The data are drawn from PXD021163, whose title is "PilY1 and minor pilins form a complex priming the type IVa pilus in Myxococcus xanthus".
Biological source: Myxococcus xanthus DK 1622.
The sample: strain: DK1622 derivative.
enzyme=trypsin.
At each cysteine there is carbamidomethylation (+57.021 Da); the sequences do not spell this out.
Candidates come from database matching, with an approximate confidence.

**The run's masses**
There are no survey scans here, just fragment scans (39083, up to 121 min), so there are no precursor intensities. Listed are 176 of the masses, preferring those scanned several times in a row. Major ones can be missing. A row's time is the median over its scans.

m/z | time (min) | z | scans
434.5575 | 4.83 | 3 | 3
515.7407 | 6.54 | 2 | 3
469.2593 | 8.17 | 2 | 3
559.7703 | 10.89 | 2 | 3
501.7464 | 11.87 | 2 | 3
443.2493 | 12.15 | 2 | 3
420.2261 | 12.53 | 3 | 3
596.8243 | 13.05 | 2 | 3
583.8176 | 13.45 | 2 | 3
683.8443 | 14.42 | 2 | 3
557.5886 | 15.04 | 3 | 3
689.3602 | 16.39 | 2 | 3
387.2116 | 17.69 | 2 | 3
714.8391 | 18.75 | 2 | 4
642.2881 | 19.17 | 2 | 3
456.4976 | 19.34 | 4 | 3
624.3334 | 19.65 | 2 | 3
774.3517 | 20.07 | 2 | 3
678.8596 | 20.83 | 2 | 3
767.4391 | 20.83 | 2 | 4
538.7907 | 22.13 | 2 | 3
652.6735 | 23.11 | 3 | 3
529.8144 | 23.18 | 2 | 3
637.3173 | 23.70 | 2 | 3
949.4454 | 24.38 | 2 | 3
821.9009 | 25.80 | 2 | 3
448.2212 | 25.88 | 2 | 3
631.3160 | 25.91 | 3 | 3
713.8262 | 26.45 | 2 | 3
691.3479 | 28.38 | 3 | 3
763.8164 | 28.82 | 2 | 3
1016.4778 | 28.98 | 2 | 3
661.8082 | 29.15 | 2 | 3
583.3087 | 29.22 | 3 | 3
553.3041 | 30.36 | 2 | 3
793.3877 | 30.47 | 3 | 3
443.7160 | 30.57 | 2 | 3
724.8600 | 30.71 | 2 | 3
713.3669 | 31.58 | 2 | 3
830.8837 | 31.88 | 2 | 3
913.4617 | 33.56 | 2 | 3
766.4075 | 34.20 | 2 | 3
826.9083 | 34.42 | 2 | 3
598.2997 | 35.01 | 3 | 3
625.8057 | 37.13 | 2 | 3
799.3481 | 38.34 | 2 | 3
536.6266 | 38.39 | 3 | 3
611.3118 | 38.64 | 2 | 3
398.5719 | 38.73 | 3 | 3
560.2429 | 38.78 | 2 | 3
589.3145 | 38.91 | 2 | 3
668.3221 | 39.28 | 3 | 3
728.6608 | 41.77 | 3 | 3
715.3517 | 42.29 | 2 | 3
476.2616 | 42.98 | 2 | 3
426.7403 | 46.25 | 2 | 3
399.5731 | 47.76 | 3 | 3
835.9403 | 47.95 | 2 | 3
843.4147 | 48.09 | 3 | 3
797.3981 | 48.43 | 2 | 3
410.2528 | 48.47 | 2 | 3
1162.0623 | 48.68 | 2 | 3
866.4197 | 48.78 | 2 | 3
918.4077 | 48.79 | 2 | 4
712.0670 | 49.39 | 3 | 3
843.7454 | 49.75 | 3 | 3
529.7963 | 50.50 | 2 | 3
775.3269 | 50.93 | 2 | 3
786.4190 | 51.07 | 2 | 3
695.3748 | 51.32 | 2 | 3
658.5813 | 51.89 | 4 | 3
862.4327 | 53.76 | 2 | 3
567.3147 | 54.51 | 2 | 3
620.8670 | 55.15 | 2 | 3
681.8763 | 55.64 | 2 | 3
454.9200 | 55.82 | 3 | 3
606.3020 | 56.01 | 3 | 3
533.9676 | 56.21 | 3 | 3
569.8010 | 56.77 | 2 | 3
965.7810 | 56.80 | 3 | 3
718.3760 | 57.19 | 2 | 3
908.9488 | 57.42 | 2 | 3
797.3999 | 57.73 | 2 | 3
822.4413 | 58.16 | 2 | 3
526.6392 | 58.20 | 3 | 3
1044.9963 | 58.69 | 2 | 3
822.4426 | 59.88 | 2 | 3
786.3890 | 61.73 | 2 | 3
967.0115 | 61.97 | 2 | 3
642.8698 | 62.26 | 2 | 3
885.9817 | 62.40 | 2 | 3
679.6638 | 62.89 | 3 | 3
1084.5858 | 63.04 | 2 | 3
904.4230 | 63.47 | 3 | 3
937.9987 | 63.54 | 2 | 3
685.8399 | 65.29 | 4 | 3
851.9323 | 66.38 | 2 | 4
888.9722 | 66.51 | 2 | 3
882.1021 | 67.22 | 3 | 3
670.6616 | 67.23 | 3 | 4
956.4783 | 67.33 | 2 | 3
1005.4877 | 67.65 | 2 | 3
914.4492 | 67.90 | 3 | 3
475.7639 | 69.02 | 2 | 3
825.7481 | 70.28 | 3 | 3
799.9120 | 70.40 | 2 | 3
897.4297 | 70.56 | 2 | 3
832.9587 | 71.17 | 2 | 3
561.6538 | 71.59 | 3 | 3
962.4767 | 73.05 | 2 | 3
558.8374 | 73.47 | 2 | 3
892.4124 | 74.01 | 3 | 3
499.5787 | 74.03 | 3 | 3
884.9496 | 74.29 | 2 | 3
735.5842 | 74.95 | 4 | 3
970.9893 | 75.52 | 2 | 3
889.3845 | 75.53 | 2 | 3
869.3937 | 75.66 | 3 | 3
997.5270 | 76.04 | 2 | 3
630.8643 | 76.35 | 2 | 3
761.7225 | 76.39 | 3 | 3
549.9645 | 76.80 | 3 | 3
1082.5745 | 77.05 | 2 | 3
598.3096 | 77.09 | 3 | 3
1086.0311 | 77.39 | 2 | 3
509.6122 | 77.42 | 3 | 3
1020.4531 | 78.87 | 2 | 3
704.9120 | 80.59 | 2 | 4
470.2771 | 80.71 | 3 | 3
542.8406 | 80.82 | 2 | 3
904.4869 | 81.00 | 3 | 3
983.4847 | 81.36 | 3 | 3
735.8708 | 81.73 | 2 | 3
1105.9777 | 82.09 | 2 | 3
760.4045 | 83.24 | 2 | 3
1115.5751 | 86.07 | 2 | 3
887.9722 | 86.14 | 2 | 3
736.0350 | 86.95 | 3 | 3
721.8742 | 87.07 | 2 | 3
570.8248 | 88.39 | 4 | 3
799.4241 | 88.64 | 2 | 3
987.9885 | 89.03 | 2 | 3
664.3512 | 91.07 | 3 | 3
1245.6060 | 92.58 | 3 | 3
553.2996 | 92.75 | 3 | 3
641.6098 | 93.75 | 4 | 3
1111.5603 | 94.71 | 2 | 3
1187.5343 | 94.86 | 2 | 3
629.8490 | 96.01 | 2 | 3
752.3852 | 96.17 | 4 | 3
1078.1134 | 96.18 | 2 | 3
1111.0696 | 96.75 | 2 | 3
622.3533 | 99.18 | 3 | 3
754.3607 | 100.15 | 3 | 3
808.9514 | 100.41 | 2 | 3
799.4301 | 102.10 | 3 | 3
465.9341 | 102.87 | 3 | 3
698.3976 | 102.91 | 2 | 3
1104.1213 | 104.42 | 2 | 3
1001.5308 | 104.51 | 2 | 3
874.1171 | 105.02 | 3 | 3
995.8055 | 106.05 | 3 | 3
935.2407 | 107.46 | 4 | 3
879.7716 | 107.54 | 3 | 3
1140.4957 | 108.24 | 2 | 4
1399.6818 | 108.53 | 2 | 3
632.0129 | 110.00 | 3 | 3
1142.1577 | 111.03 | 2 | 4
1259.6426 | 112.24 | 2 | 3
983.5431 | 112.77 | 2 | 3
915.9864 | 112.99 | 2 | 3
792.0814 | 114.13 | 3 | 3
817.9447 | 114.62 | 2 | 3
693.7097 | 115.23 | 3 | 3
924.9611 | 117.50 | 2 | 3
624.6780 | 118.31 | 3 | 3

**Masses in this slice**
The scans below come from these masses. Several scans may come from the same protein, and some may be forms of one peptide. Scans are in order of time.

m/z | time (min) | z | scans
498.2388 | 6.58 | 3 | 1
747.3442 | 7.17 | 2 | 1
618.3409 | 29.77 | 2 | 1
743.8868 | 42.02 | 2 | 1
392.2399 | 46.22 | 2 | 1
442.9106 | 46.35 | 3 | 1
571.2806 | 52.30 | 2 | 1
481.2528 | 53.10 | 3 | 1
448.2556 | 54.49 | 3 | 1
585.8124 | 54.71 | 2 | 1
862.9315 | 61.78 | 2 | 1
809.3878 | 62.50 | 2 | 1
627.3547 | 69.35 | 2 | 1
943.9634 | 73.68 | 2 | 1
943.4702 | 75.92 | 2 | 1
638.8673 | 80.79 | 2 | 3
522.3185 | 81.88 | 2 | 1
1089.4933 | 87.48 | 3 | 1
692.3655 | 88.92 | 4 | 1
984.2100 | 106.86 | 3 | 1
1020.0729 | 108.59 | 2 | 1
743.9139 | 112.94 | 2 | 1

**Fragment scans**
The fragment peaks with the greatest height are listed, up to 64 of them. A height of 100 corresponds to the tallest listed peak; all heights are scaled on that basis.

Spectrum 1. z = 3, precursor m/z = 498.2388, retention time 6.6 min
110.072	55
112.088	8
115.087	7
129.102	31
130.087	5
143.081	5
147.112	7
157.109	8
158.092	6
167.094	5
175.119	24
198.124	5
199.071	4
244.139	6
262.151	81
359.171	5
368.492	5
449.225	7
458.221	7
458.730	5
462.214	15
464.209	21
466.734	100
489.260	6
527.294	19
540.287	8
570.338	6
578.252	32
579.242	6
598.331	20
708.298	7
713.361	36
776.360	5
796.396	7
Assignments: 112.088 immonium R-NH3 | 115.087 internal-AA-CO | 143.081 internal-AA | 157.109 y1-H2O | 158.092 y1-NH3 | 175.119 y1 | 244.139 y2-H2O | 262.151 y2 | 359.171 y3-H2O | 449.225 b9-H2O^2+ | 464.209 y4 | 527.294 b5 | 570.338 a6 | 578.252 y5 | 598.331 b6 | 713.361 b7 | 796.396 b8-H2O
Plausible peptides:
* LRDAAADTTNSDSR (99%)
From: Porin (MXAN_3553, Q1D6H7)

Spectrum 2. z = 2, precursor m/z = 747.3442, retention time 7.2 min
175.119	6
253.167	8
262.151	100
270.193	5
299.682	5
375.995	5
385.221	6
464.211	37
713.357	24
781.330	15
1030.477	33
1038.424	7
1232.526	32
Against scan 1, this peptide measures about 0.98 Da heavier. The peaks in common include that scan's b7, y1, y2 and y4.
Assignments: 175.119 y1 | 253.167 b2-NH3 | 262.151 y2 | 270.193 b2 | 385.221 b3 | 464.211 y4 | 713.357 b7 | 781.330 y7 | 1030.477 b10 | 1038.424 y10 | 1232.526 b12
Plausible peptides:
* LRDAAADTTN[Deamidated]SDSR (99%)
From: Porin (MXAN_3553, Q1D6H7)

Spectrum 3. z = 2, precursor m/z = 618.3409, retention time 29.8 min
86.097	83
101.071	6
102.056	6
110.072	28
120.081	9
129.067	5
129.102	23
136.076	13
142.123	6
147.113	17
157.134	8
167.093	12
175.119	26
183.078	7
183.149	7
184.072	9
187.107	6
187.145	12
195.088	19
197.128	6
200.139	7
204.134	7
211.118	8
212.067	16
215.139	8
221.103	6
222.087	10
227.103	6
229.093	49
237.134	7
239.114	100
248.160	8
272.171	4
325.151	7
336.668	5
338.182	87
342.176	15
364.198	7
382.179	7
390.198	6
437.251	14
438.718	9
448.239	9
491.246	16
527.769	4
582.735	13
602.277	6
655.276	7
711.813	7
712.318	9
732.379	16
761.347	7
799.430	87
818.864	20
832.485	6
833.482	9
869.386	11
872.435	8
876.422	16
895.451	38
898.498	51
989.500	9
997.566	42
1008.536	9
Assignments: 86.097 immonium L/I | 102.056 immonium E | 110.072 immonium H | 175.119 y1 | 197.128 internal-VP | 211.118 a2 | 221.103 b2-H2O | 237.134 internal-HV | 239.114 b2 | 272.171 y2 | 338.182 b3 | 437.251 b4 | 799.430 y7 | 898.498 y8 | 997.566 y9
Plausible peptides:
* THVVPTESLPR (99%)
From: 6-phosphogluconolactonase (pgl, Q1DDR0)
Looks chimeric with: NNIYIQTGEGK, 2+, precursor 618.82. Ions: 147.113 y1 | 204.134 y2 | 229.093 b2 | 342.176 b3 | 390.198 y4 | 491.246 y5 | 895.451 y8 | 1008.536 y9

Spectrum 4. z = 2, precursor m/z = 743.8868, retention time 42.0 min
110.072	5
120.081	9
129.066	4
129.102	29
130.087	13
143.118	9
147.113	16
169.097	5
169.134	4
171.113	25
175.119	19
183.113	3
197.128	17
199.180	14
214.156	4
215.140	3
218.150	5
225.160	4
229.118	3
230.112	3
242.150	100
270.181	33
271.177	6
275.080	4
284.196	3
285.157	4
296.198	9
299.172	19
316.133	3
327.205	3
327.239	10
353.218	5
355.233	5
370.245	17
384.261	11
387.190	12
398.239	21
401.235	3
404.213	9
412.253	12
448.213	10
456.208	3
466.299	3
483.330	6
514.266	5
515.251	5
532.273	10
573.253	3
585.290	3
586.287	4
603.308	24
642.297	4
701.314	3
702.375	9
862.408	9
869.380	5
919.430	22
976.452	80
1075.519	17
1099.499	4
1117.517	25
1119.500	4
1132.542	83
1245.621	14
Assignments: 129.066 b2 | 129.102 y1-H2O | 130.087 y1-NH3 | 143.118 internal-IG-CO | 147.113 y1 | 171.113 internal-IG | 214.156 a3 | 242.150 b3 | 270.181 internal-IGV | 275.080 internal-GGC | 284.196 internal-LIG | 299.172 internal-VAQ | 327.205 internal-IGVG | 327.239 a4 | 355.233 b4 | 384.261 a5 | 387.190 y3-NH3 | 404.213 y3 | 412.253 b5 | 514.266 y4-H2O | 515.251 y4-NH3 | 532.273 y4 | 586.287 y5-NH3 | 603.308 y5 | 702.375 y6 | 862.408 y7 | 919.430 y8 | 976.452 y9 | 1075.519 y10 | 1132.542 y11 | 1245.621 y12
Plausible peptides:
* GALIGVGGCVAQQEK (99%)
From: tRNA-2-methylthio-N(6)-dimethylallyladenosine synthase (miaB, Q1D5V7)

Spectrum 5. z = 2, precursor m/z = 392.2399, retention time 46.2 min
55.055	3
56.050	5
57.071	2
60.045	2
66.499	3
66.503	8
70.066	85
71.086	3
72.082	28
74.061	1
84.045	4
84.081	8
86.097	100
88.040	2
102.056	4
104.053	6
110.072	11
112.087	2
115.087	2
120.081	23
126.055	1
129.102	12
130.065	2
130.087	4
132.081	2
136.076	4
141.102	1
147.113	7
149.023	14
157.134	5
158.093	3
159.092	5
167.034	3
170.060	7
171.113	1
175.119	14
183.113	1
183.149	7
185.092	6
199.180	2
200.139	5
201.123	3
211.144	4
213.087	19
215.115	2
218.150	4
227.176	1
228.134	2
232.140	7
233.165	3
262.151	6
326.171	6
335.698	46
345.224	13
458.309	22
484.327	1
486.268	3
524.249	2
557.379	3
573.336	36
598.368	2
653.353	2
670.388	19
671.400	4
Assignments: 70.066 immonium P | 86.097 immonium L/I | 88.040 immonium D | 112.087 immonium R-NH3 | 158.093 y1-NH3 | 171.113 internal-IG | 175.119 y1 | 183.149 a2 | 185.092 internal-PD-CO | 199.180 internal-II-CO | 211.144 b2 | 213.087 internal-PD | 215.115 y2-NH3 | 227.176 internal-II | 232.140 y2 | 326.171 b3 | 335.698 y6^2+ | 345.224 y3 | 458.309 y4 | 573.336 y5 | 670.388 y6
Plausible peptides:
* LPDIIGR (99%)
From: tRNA-2-methylthio-N(6)-dimethylallyladenosine synthase (miaB, Q1D5V7)

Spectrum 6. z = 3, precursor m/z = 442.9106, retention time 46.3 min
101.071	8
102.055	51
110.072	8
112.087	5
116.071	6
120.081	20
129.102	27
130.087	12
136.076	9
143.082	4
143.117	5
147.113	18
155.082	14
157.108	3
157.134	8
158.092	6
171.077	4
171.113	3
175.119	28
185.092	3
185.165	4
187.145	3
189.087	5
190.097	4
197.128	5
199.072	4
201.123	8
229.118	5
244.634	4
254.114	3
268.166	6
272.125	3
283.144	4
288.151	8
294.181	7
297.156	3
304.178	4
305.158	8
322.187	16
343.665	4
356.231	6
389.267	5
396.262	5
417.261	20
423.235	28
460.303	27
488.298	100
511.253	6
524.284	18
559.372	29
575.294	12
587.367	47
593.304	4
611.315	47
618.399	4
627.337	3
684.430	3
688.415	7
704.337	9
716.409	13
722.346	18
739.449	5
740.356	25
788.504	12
Assignments: 102.055 immonium E | 112.087 immonium R-NH3 | 120.081 immonium F | 143.117 internal-AV-CO | 157.108 y1-H2O | 158.092 y1-NH3 | 171.077 internal-ST-H2O | 171.113 internal-AV | 175.119 y1 | 189.087 internal-ST | 201.123 internal-VE-CO | 229.118 internal-VE | 297.156 y5-H2O^2+ | 304.178 b2 | 305.158 y2-NH3 | 322.187 y2 | 389.267 a3 | 417.261 b3 | 423.235 y3 | 460.303 a4 | 488.298 b4 | 524.284 y4 | 559.372 a5 | 587.367 b5 | 593.304 y5-H2O | 611.315 y5 | 688.415 a6 | 716.409 b6 | 722.346 y6-H2O | 740.356 y6
Plausible peptides:
* RFLAVESTTFR (99%)
From: Porin (MXAN_3553, Q1D6H7)

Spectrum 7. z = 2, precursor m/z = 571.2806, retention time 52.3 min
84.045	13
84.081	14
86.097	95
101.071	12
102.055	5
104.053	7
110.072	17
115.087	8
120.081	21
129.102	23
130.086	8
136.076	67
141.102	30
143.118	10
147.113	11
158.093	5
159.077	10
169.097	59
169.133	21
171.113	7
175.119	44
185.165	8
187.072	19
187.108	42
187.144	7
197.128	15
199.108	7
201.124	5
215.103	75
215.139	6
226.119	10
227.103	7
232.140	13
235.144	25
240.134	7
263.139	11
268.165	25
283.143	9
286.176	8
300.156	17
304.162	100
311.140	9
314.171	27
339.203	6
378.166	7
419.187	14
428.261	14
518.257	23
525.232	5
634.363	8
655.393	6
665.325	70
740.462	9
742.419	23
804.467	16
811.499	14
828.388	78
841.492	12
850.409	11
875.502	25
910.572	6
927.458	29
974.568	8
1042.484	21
Assignments: 84.045 immonium E-H2O | 102.055 immonium E | 120.081 immonium F | 136.076 immonium Y | 158.093 y1-NH3 | 175.119 y1 | 187.108 a2 | 215.103 b2 | 235.144 internal-VY-CO | 263.139 internal-VY | 283.143 internal-YF-CO | 286.176 a3 | 304.162 y2 | 311.140 internal-YF | 314.171 b3 | 378.166 internal-DVY | 419.187 y3 | 518.257 y4 | 525.232 internal-DVYF | 665.325 y5 | 828.388 y6 | 927.458 y7 | 1042.484 y8
Plausible peptides:
* VDVYFVDER (99%)
From: 6-phosphogluconolactonase (pgl, Q1DDR0)

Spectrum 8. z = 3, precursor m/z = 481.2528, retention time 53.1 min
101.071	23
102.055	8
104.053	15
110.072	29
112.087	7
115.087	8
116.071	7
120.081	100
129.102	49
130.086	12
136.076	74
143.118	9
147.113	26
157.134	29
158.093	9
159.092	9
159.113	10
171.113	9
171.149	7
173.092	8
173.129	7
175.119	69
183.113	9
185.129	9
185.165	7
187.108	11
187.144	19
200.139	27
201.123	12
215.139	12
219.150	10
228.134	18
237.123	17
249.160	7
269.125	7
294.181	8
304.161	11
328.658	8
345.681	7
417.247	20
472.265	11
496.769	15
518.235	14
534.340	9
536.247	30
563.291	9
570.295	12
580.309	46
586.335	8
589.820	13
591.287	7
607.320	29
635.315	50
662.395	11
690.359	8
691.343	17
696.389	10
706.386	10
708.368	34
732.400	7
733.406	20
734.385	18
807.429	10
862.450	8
Assignments: 101.071 immonium Q | 102.055 immonium E | 112.087 immonium R-NH3 | 136.076 immonium Y | 158.093 y1-NH3 | 175.119 y1 | 304.161 y2 | 345.681 y5-H2O^2+ | 417.247 y3 | 518.235 b4-H2O | 536.247 b4 | 580.309 y4 | 607.320 a5 | 635.315 b5 | 690.359 y5-H2O | 691.343 y5-NH3 | 706.386 a6 | 708.368 y5 | 734.385 b6 | 807.429 y6 | 862.450 b7
Plausible peptides:
* RDYTVVQYLER (99%)
From: tRNA-2-methylthio-N(6)-dimethylallyladenosine synthase (miaB, Q1D5V7)

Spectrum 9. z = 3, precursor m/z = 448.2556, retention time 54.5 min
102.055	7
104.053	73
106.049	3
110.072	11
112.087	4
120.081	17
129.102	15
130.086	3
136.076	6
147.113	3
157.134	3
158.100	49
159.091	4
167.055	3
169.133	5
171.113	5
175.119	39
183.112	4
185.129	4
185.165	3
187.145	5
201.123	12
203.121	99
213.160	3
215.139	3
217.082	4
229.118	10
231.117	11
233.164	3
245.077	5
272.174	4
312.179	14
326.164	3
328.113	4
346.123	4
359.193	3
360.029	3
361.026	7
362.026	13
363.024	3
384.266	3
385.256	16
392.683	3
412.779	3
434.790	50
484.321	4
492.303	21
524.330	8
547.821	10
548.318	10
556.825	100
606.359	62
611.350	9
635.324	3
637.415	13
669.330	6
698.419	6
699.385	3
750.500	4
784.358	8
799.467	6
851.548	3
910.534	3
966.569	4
Assignments: 102.055 immonium E | 104.053 immonium M | 112.087 immonium R-NH3 | 175.119 y1 | 187.145 internal-TL-CO | 201.123 internal-VE-CO | 203.121 a2 | 215.139 internal-TL | 217.082 internal-DT | 229.118 internal-VE | 231.117 b2 | 245.077 internal-ED | 328.113 internal-EDT-H2O | 346.123 internal-EDT | 384.266 y6^2+ | 385.256 y3 | 434.790 y7^2+ | 484.321 internal-TLLR | 492.303 y8^2+ | 524.330 y4-NH3 | 547.821 y9-H2O^2+ | 548.318 y9-H2O^2+ isotope | 556.825 y9^2+ | 606.359 y10^2+ | 637.415 y5-NH3 | 750.500 y6-NH3 | 851.548 y7-NH3 | 966.569 y8-NH3
Plausible peptides:
* MVEDTLLRPLR (99%)
From: 6-phosphogluconolactonase (pgl, Q1DDR0)

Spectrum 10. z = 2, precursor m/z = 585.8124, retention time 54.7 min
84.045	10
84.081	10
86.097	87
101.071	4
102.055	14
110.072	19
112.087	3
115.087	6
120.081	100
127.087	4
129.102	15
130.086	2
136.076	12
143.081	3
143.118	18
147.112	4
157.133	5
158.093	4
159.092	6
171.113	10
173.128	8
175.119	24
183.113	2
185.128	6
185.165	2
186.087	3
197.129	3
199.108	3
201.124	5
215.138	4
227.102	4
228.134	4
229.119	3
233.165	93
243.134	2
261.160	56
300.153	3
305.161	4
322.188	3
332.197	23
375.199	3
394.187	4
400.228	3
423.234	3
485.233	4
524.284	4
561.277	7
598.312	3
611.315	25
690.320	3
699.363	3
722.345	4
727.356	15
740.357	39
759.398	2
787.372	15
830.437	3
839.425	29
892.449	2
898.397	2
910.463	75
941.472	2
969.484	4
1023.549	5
Compared with scan 6, the neutral mass is about 156.10 Da lighter. The peaks in common include that scan's y1, y2, y3, y4, y5 and y6. Shifted by that mass: that scan's b3 to 261.160 (b2 here), b4 to 332.197 (b3 here).
Assignments: 84.045 immonium E-H2O | 86.097 immonium L/I | 102.055 immonium E | 112.087 immonium R-NH3 | 120.081 immonium F | 143.118 internal-AV-CO | 157.133 internal-LA-CO | 158.093 y1-NH3 | 171.113 internal-AV | 175.119 y1 | 185.128 internal-LA | 201.124 internal-VE-CO | 229.119 internal-VE | 233.165 a2 | 261.160 b2 | 305.161 y2-NH3 | 322.188 y2 | 332.197 b3 | 423.234 y3 | 524.284 y4 | 611.315 y5 | 722.345 y6-H2O | 740.357 y6 | 839.425 y7 | 892.449 y8-H2O | 910.463 y8 | 1023.549 y9
Plausible peptides:
* FLAVESTTFR (99%)
From: Porin (MXAN_3553, Q1D6H7)

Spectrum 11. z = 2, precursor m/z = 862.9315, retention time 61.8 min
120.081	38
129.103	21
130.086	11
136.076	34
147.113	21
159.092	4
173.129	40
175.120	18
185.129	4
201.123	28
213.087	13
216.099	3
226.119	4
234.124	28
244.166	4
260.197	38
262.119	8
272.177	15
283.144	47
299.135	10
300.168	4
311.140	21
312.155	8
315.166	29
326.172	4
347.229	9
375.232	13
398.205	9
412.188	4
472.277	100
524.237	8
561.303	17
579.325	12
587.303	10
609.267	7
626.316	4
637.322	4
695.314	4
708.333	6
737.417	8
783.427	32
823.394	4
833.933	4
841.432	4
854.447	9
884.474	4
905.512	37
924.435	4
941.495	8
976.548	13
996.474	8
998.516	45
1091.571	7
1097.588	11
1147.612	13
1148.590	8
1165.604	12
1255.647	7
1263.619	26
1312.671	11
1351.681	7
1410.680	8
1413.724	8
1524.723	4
Assignments: 120.081 immonium F | 129.103 y1-H2O | 130.086 y1-NH3 | 147.113 y1 | 173.129 a2 | 201.123 b2 | 216.099 internal-AGS | 226.119 internal-PAG | 315.166 b3 | 347.229 y3 | 737.417 y7 | 905.512 y9 | 976.548 y10 | 1091.571 y11 | 1148.590 y12 | 1263.619 y13 | 1410.680 y14 | 1524.723 y15
Plausible peptides:
* TVNFDGDAPAGSFVTVK (99%)
From: tRNA-2-methylthio-N(6)-dimethylallyladenosine synthase (miaB, Q1D5V7)
Looks chimeric with: FYTGGTVGGTPVDPDIK, 2+, precursor 862.43. Ions: 260.197 y2 | 311.140 b2 | 412.188 b3 | 472.277 y4 | 587.303 y5 | 783.427 y7 | 884.474 y8 | 941.495 y9 | 998.516 y10 | 1097.588 y11 | 1255.647 y13 | 1312.671 y14 | 1413.724 y15

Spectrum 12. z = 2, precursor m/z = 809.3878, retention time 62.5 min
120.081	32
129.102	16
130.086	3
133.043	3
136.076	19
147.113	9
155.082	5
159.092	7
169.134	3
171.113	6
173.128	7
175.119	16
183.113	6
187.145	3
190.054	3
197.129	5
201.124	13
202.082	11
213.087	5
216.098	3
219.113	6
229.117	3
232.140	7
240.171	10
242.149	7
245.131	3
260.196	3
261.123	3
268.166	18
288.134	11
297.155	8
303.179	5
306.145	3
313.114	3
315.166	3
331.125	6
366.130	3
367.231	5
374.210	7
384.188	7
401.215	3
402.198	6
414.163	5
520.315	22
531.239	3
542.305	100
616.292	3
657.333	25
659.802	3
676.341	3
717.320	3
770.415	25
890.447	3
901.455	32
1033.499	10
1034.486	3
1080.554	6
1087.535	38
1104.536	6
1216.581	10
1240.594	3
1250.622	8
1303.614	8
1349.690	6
Assignments: 159.092 immonium W | 173.128 a2 | 175.119 y1 | 183.113 b2-H2O | 201.124 b2 | 202.082 internal-NS | 213.087 internal-DP | 216.098 internal-TN | 229.117 internal-LD | 232.140 y2 | 245.131 internal-ML | 297.155 b3-H2O | 303.179 y3 | 313.114 internal-NSE-H2O | 315.166 b3 | 331.125 internal-NSE | 374.210 y4 | 384.188 b4-H2O | 402.198 b4 | 531.239 b5 | 542.305 y6 | 657.333 y7 | 717.320 b6 | 770.415 y8 | 901.455 y9 | 1087.535 y10 | 1216.581 y11 | 1303.614 y12
Plausible peptides:
* VTNSEWMLDPAAAGR (99%)
From: 6-phosphogluconolactonase (pgl, Q1DDR0)

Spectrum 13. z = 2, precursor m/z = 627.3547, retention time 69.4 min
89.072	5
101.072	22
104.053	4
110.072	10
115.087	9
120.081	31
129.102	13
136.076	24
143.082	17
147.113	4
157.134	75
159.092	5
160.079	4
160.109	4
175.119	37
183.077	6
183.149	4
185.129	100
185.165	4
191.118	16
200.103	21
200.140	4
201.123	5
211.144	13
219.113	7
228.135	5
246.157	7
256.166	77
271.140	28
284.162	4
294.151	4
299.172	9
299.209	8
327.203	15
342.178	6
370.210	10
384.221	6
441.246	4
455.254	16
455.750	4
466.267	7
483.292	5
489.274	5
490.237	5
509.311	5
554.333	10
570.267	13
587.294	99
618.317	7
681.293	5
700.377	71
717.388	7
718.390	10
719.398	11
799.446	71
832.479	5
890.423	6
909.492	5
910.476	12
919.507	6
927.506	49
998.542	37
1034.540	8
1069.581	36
Assignments: 101.072 immonium Q | 115.087 internal-AA-CO | 143.082 internal-AA | 157.134 a2 | 159.092 immonium W | 175.119 y1 | 183.149 internal-LP-CO | 185.129 b2 | 200.103 internal-AQ | 200.140 internal-QV-CO | 211.144 internal-LP | 228.135 internal-QV | 256.166 b3 | 271.140 internal-AAQ | 299.172 internal-AQV | 299.209 a4 | 327.203 b4 | 342.178 y5-NH3^2+ | 370.210 internal-AAQV | 490.237 y3 | 554.333 b6 | 570.267 y4-NH3 | 587.294 y4 | 700.377 y5 | 799.446 y6 | 909.492 y7-H2O | 910.476 y7-NH3 | 927.506 y7 | 998.542 y8 | 1069.581 y9
Plausible peptides:
* ALAAQVLPWER (99%)
From: 6-phosphogluconolactonase (pgl, Q1DDR0)

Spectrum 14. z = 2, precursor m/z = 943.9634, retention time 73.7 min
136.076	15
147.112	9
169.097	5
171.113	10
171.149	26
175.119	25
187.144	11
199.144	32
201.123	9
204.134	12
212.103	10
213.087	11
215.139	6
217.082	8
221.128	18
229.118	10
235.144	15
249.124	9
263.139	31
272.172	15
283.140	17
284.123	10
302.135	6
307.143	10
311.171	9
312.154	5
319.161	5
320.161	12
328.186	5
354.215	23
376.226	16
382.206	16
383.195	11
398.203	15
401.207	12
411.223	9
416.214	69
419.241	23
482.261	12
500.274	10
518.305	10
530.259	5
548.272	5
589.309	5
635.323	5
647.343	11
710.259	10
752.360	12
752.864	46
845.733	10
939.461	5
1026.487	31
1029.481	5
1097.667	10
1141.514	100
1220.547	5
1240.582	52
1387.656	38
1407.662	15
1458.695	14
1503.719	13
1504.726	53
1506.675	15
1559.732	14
Assignments: 136.076 immonium Y | 171.149 a2 | 175.119 y1 | 199.144 b2 | 201.123 internal-VE-CO | 217.082 internal-SE | 229.118 internal-VE | 235.144 internal-YV-CO | 263.139 internal-YV | 272.172 y2 | 284.123 internal-ETA-H2O | 302.135 internal-ETA | 320.161 internal-TAF | 328.186 b3 | 411.223 b4-H2O | 419.241 y3 | 482.261 b5-H2O | 500.274 b5 | 518.305 y4 | 647.343 b6 | 939.461 y7 | 1026.487 y8 | 1141.514 y9 | 1240.582 y10 | 1387.656 y11 | 1458.695 y12 | 1559.732 y13
Plausible peptides:
* VVETAFVN[Deamidated]SEEYVFPR (99%)
From: tRNA-2-methylthio-N(6)-dimethylallyladenosine synthase (miaB, Q1D5V7)

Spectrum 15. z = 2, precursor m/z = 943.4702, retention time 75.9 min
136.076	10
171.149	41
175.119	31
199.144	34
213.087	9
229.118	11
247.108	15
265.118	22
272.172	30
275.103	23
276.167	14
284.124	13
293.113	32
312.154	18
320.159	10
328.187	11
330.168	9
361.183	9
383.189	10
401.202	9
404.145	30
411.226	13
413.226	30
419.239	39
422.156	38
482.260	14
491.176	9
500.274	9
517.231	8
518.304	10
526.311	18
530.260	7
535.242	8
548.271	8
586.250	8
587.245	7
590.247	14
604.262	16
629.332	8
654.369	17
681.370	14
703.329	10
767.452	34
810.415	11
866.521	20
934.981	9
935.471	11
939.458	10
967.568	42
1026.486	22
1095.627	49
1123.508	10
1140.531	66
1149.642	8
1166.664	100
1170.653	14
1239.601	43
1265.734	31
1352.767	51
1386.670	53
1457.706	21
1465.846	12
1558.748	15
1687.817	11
Compared with scan 14, the neutral mass is about 0.99 Da lighter. Recurring here: that scan's b3, b5, y1, y2, y3, y4, y7 and y8. Moved by the same mass: that scan's y9 to 1140.531, y10 to 1239.601, y11 to 1386.670, y12 to 1457.706, y13 to 1558.748.
Assignments: 136.076 immonium Y | 171.149 a2 | 175.119 y1 | 199.144 b2 | 272.172 y2 | 312.154 internal-VET-H2O | 320.159 internal-TAF | 328.187 b3 | 330.168 internal-VET | 401.202 internal-VETA | 411.226 b4-H2O | 419.239 y3 | 482.260 b5-H2O | 500.274 b5 | 518.304 y4 | 629.332 b6-H2O | 681.370 y5 | 810.415 y6 | 939.458 y7 | 1026.486 y8 | 1123.508 y9-NH3 | 1140.531 y9 | 1239.601 y10 | 1386.670 y11 | 1457.706 y12 | 1558.748 y13
Plausible peptides:
* VVETAFVNSEEYVFPR (99%)
From: tRNA-2-methylthio-N(6)-dimethylallyladenosine synthase (miaB, Q1D5V7)
Looks chimeric with: EYELSVAQTVLQIHTR, 2+, precursor 944.00. Ions: 276.167 y2 | 293.113 b2 | 413.226 y3 | 422.156 b3 | 526.311 y4 | 535.242 b4 | 654.369 y5 | 767.452 y6 | 866.521 y7 | 967.568 y8 | 1095.627 y9 | 1166.664 y10 | 1265.734 y11 | 1352.767 y12 | 1465.846 y13

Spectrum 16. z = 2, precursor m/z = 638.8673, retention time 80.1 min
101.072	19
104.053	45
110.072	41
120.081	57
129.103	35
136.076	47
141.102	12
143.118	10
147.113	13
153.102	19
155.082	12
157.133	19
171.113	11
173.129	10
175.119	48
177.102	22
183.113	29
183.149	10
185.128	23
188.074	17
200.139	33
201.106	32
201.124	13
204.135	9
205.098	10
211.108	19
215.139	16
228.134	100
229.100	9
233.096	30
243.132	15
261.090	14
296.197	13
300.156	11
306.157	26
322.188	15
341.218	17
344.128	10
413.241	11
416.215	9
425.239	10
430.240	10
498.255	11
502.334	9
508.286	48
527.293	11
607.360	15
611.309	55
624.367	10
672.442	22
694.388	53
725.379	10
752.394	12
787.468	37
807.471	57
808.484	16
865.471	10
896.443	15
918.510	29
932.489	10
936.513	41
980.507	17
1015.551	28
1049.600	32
Assignments: 136.076 immonium Y | 175.119 y1 | 200.139 a2 | 211.108 b2-NH3 | 228.134 b2 | 341.218 b3 | 508.286 y4 | 607.360 y5 | 694.388 y6 | 807.471 y7 | 918.510 y8-H2O | 936.513 y8 | 1049.600 y9
Plausible peptides:
* LNLELSVGLYR (99%)
From: Porin (MXAN_3553, Q1D6H7)

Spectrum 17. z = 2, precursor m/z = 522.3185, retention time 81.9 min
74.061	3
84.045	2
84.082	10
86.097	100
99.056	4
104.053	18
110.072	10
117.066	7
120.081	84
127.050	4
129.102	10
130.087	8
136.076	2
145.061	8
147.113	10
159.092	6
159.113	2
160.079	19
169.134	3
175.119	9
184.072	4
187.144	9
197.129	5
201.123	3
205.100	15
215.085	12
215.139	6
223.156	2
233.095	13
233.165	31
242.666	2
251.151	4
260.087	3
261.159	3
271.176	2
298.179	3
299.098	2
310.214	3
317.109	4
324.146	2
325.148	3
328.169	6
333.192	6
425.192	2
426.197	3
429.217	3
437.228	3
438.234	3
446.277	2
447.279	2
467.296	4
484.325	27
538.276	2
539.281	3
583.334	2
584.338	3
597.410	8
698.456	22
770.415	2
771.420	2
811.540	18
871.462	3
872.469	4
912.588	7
Assignments: 74.061 immonium T | 86.097 immonium L/I | 104.053 immonium M | 169.134 internal-PV-CO | 175.119 y1 | 187.144 internal-TL-CO | 197.129 internal-PV | 205.100 a2 | 215.085 b2-H2O | 215.139 internal-TL | 233.095 b2 | 242.666 y4^2+ | 271.176 y2-NH3 | 310.214 internal-LPV | 328.169 b3-H2O | 429.217 b4-H2O | 467.296 y4-NH3 | 484.325 y4 | 597.410 y5 | 698.456 y6 | 811.540 y7 | 912.588 y8
Plausible peptides:
* MTLTLPVLR (99%)
From: 6-phosphogluconolactonase (pgl, Q1DDR0)

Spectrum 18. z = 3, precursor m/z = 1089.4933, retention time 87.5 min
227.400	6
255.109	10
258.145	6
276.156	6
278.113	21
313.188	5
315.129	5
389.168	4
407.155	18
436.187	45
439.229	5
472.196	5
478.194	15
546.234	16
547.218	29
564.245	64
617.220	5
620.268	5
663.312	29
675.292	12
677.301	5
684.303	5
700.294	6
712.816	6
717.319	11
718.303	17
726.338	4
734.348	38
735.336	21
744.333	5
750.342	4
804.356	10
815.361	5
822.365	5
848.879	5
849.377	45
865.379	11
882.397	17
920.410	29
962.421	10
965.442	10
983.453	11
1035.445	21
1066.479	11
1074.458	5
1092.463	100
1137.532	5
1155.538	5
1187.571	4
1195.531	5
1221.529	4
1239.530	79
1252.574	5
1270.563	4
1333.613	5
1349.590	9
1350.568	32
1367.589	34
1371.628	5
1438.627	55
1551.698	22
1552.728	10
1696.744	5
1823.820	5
Assignments: no assignments
Plausible peptides: none found

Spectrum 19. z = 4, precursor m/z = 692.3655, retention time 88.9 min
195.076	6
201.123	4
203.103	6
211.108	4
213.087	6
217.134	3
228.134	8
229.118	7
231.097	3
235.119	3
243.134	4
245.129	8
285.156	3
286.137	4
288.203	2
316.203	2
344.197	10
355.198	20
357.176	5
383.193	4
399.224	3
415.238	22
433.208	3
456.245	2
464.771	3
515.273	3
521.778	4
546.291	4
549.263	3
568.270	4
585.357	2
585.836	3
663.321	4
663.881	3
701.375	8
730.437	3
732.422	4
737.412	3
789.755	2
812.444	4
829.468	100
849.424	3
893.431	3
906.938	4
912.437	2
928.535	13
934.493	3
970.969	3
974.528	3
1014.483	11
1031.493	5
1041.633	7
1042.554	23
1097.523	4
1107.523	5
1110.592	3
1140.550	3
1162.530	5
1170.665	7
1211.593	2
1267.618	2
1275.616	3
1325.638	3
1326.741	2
Assignments: 201.123 y2-NH3 | 203.103 a2 | 211.108 internal-VE-H2O | 213.087 b2-H2O | 217.134 internal-PF-CO | 228.134 internal-IN | 229.118 internal-VE | 231.097 b2 | 235.119 internal-PH | 243.134 internal-EL | 245.129 internal-PF | 285.156 internal-GIN | 344.197 internal-VPF | 383.193 b4-H2O | 399.224 internal-GVEL | 415.238 y7^2+ | 433.208 internal-FGVE | 464.771 y8^2+ | 515.273 internal-PFNR | 568.270 b6-H2O | 585.836 y10^2+ | 663.881 y12^2+ | 732.422 y6 | 737.412 y13^2+ | 812.444 y7-NH3 | 829.468 y7 | 928.535 y8 | 1031.493 b11-H2O | 1041.633 y9 | 1042.554 y19^2+ | 1162.530 b12-H2O | 1170.665 y10 | 1275.616 b13-H2O | 1326.741 y12
Plausible peptides:
* ETGINAPHTAGMLFGVELVPFNRPAK (90%)
From: Porin (MXAN_3553, Q1D6H7)

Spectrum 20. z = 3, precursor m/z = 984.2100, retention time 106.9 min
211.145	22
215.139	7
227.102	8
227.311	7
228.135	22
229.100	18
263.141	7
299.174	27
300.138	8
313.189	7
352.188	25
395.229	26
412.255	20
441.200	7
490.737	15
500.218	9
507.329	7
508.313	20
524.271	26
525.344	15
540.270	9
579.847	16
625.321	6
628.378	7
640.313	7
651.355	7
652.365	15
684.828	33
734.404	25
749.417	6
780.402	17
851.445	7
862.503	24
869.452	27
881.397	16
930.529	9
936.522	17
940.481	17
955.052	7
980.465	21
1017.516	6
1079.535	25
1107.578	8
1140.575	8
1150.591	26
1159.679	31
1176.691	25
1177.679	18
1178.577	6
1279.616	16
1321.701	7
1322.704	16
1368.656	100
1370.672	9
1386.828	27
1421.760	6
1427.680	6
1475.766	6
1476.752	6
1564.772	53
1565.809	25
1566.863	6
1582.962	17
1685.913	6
Assignments: 211.145 internal-PL | 227.102 internal-EP | 228.135 b2 | 229.100 internal-PM | 299.174 b3 | 300.138 internal-PMA | 395.229 b4-NH3 | 412.255 b4 | 500.218 internal-PMAEA | 507.329 b5-H2O | 508.313 b5-NH3 | 524.271 internal-PPTVE | 525.344 b5 | 579.847 b11-H2O^2+ | 625.321 y6 | 628.378 b12-H2O^2+ | 684.828 y13^2+ | 851.445 y8-H2O | 869.452 y8 | 940.481 y9 | 1140.575 y11 | 1159.679 b11-NH3 | 1176.691 b11 | 1368.656 y13 | 1386.828 b13 | 1564.772 y15 | 1582.962 b15
Plausible peptides:
* QVALLKPPTVEPLPVPMAEAPFHVVAEA (90%)
From: tRNA-2-methylthio-N(6)-dimethylallyladenosine synthase (miaB, Q1D5V7)

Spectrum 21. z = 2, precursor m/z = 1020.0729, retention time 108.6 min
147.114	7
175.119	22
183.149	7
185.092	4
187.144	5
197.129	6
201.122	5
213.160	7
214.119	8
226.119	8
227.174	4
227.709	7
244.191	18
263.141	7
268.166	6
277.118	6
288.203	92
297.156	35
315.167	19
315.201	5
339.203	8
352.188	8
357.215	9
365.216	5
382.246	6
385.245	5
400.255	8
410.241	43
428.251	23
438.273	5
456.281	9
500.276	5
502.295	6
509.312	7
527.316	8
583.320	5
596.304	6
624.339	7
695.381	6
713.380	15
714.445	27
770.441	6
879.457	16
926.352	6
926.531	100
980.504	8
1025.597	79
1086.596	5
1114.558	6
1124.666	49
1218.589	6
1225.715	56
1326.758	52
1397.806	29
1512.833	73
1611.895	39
Assignments: 175.119 y1 | 197.129 internal-VP | 201.122 internal-TV | 213.160 internal-LV | 214.119 b3 | 288.203 y2 | 297.156 b4-H2O | 315.167 b4 | 357.215 internal-AATL | 385.245 internal-ATLV | 400.255 a5 | 410.241 b5-H2O | 428.251 b5 | 502.295 y4 | 509.312 b6-H2O | 527.316 b6 | 624.339 b7-H2O | 713.380 b8 | 714.445 y6 | 926.531 y8 | 1025.597 y9 | 1124.666 y10 | 1225.715 y11 | 1326.758 y12 | 1397.806 y13 | 1512.833 y14 | 1611.895 y15
Plausible peptides:
* AAATLVDATTVVPDLVVDLR (99%)
From: D-alanyl-D-alanine dipeptidase (ddpX, Q1CYI3)

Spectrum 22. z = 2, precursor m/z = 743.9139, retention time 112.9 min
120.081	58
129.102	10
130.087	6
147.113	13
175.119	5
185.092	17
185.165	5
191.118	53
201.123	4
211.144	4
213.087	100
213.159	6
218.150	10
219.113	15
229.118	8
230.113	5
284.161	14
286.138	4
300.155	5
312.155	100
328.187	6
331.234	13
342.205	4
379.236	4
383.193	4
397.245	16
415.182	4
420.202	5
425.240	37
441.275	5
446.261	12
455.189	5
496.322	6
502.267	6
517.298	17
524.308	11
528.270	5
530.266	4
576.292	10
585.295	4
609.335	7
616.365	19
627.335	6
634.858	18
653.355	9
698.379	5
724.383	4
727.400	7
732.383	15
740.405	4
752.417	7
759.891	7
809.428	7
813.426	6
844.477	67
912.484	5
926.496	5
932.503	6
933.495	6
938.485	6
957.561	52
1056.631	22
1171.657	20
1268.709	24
Assignments: 120.081 immonium F | 129.102 y1-H2O | 130.087 y1-NH3 | 147.113 y1 | 185.092 internal-PD-CO | 185.165 internal-VL-CO | 191.118 a2 | 201.123 y2-NH3 | 213.087 internal-PD | 213.159 internal-VL | 218.150 y2 | 219.113 b2 | 229.118 internal-VE | 286.138 internal-VAD | 300.155 internal-EVA | 312.155 internal-PDV | 328.187 internal-DVL | 331.234 y3 | 342.205 internal-LVE | 415.182 internal-EVAD | 425.240 internal-PDVL | 446.261 y4 | 502.267 a5 | 517.298 y5 | 524.308 internal-PDVLV | 530.266 b5 | 616.365 y6 | 634.858 y12^2+ | 653.355 internal-PDVLVE | 727.400 y7-H2O | 844.477 y8 | 957.561 y9 | 1056.631 y10 | 1171.657 y11 | 1268.709 y12
Plausible peptides:
* AFPDVLVEVADLAK (99%)
From: tRNA-2-methylthio-N(6)-dimethylallyladenosine synthase (miaB, Q1D5V7)

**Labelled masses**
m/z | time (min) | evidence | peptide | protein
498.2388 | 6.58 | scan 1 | LRDAAADTTNSDSR | Porin (Q1D6H7)
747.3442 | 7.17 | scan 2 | LRDAAADTTN[Deamidated]SDSR | Porin (Q1D6H7)
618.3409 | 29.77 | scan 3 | THVVPTESLPR | pgl
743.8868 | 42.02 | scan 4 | GALIGVGGCVAQQEK | miaB
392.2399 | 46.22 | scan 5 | LPDIIGR | miaB
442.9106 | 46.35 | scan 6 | RFLAVESTTFR | Porin (Q1D6H7)
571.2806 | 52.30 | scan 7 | VDVYFVDER | pgl
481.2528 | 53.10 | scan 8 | RDYTVVQYLER | miaB
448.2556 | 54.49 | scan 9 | MVEDTLLRPLR | pgl
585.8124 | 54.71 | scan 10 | FLAVESTTFR | Porin (Q1D6H7)
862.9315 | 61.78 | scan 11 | TVNFDGDAPAGSFVTVK | miaB
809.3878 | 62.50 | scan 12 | VTNSEWMLDPAAAGR | pgl
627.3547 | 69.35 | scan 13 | ALAAQVLPWER | pgl
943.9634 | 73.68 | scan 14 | VVETAFVN[Deamidated]SEEYVFPR | miaB
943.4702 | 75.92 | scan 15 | VVETAFVNSEEYVFPR | miaB
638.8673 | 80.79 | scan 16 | LNLELSVGLYR | Porin (Q1D6H7)
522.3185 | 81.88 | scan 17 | MTLTLPVLR | pgl
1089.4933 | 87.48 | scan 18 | unassigned | -
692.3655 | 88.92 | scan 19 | ETGINAPHTAGMLFGVELVPFNRPAK | Porin (Q1D6H7)
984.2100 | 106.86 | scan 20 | QVALLKPPTVEPLPVPMAEAPFHVVAEA | miaB
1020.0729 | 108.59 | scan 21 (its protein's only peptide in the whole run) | AAATLVDATTVVPDLVVDLR | ddpX (rests on one peptide)
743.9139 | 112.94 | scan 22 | AFPDVLVEVADLAK | miaB

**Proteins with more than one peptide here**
- Scans 1, 2, 6, 10, 16 and 19: 5 peptides of Porin (MXAN_3553, Q1D6H7). These scans cover residues 83-93, 197-210, 279-304 and 412-422 of its 431 residues.
- Scans 3, 7, 9, 12, 13 and 17: 6 peptides of 6-phosphogluconolactonase (pgl, Q1DDR0). These scans cover residues 6-16, 52-71, 84-94, 168-176 and 209-223 of its 223 residues.
- Scans 4, 5, 8, 11, 14, 15, 20 and 22: 7 peptides of tRNA-2-methylthio-N(6)-dimethylallyladenosine synthase (miaB, Q1D5V7). These scans cover residues 72-86, 108-114, 122-137, 177-190, 273-283, 406-422 and 435-462 of its 462 residues.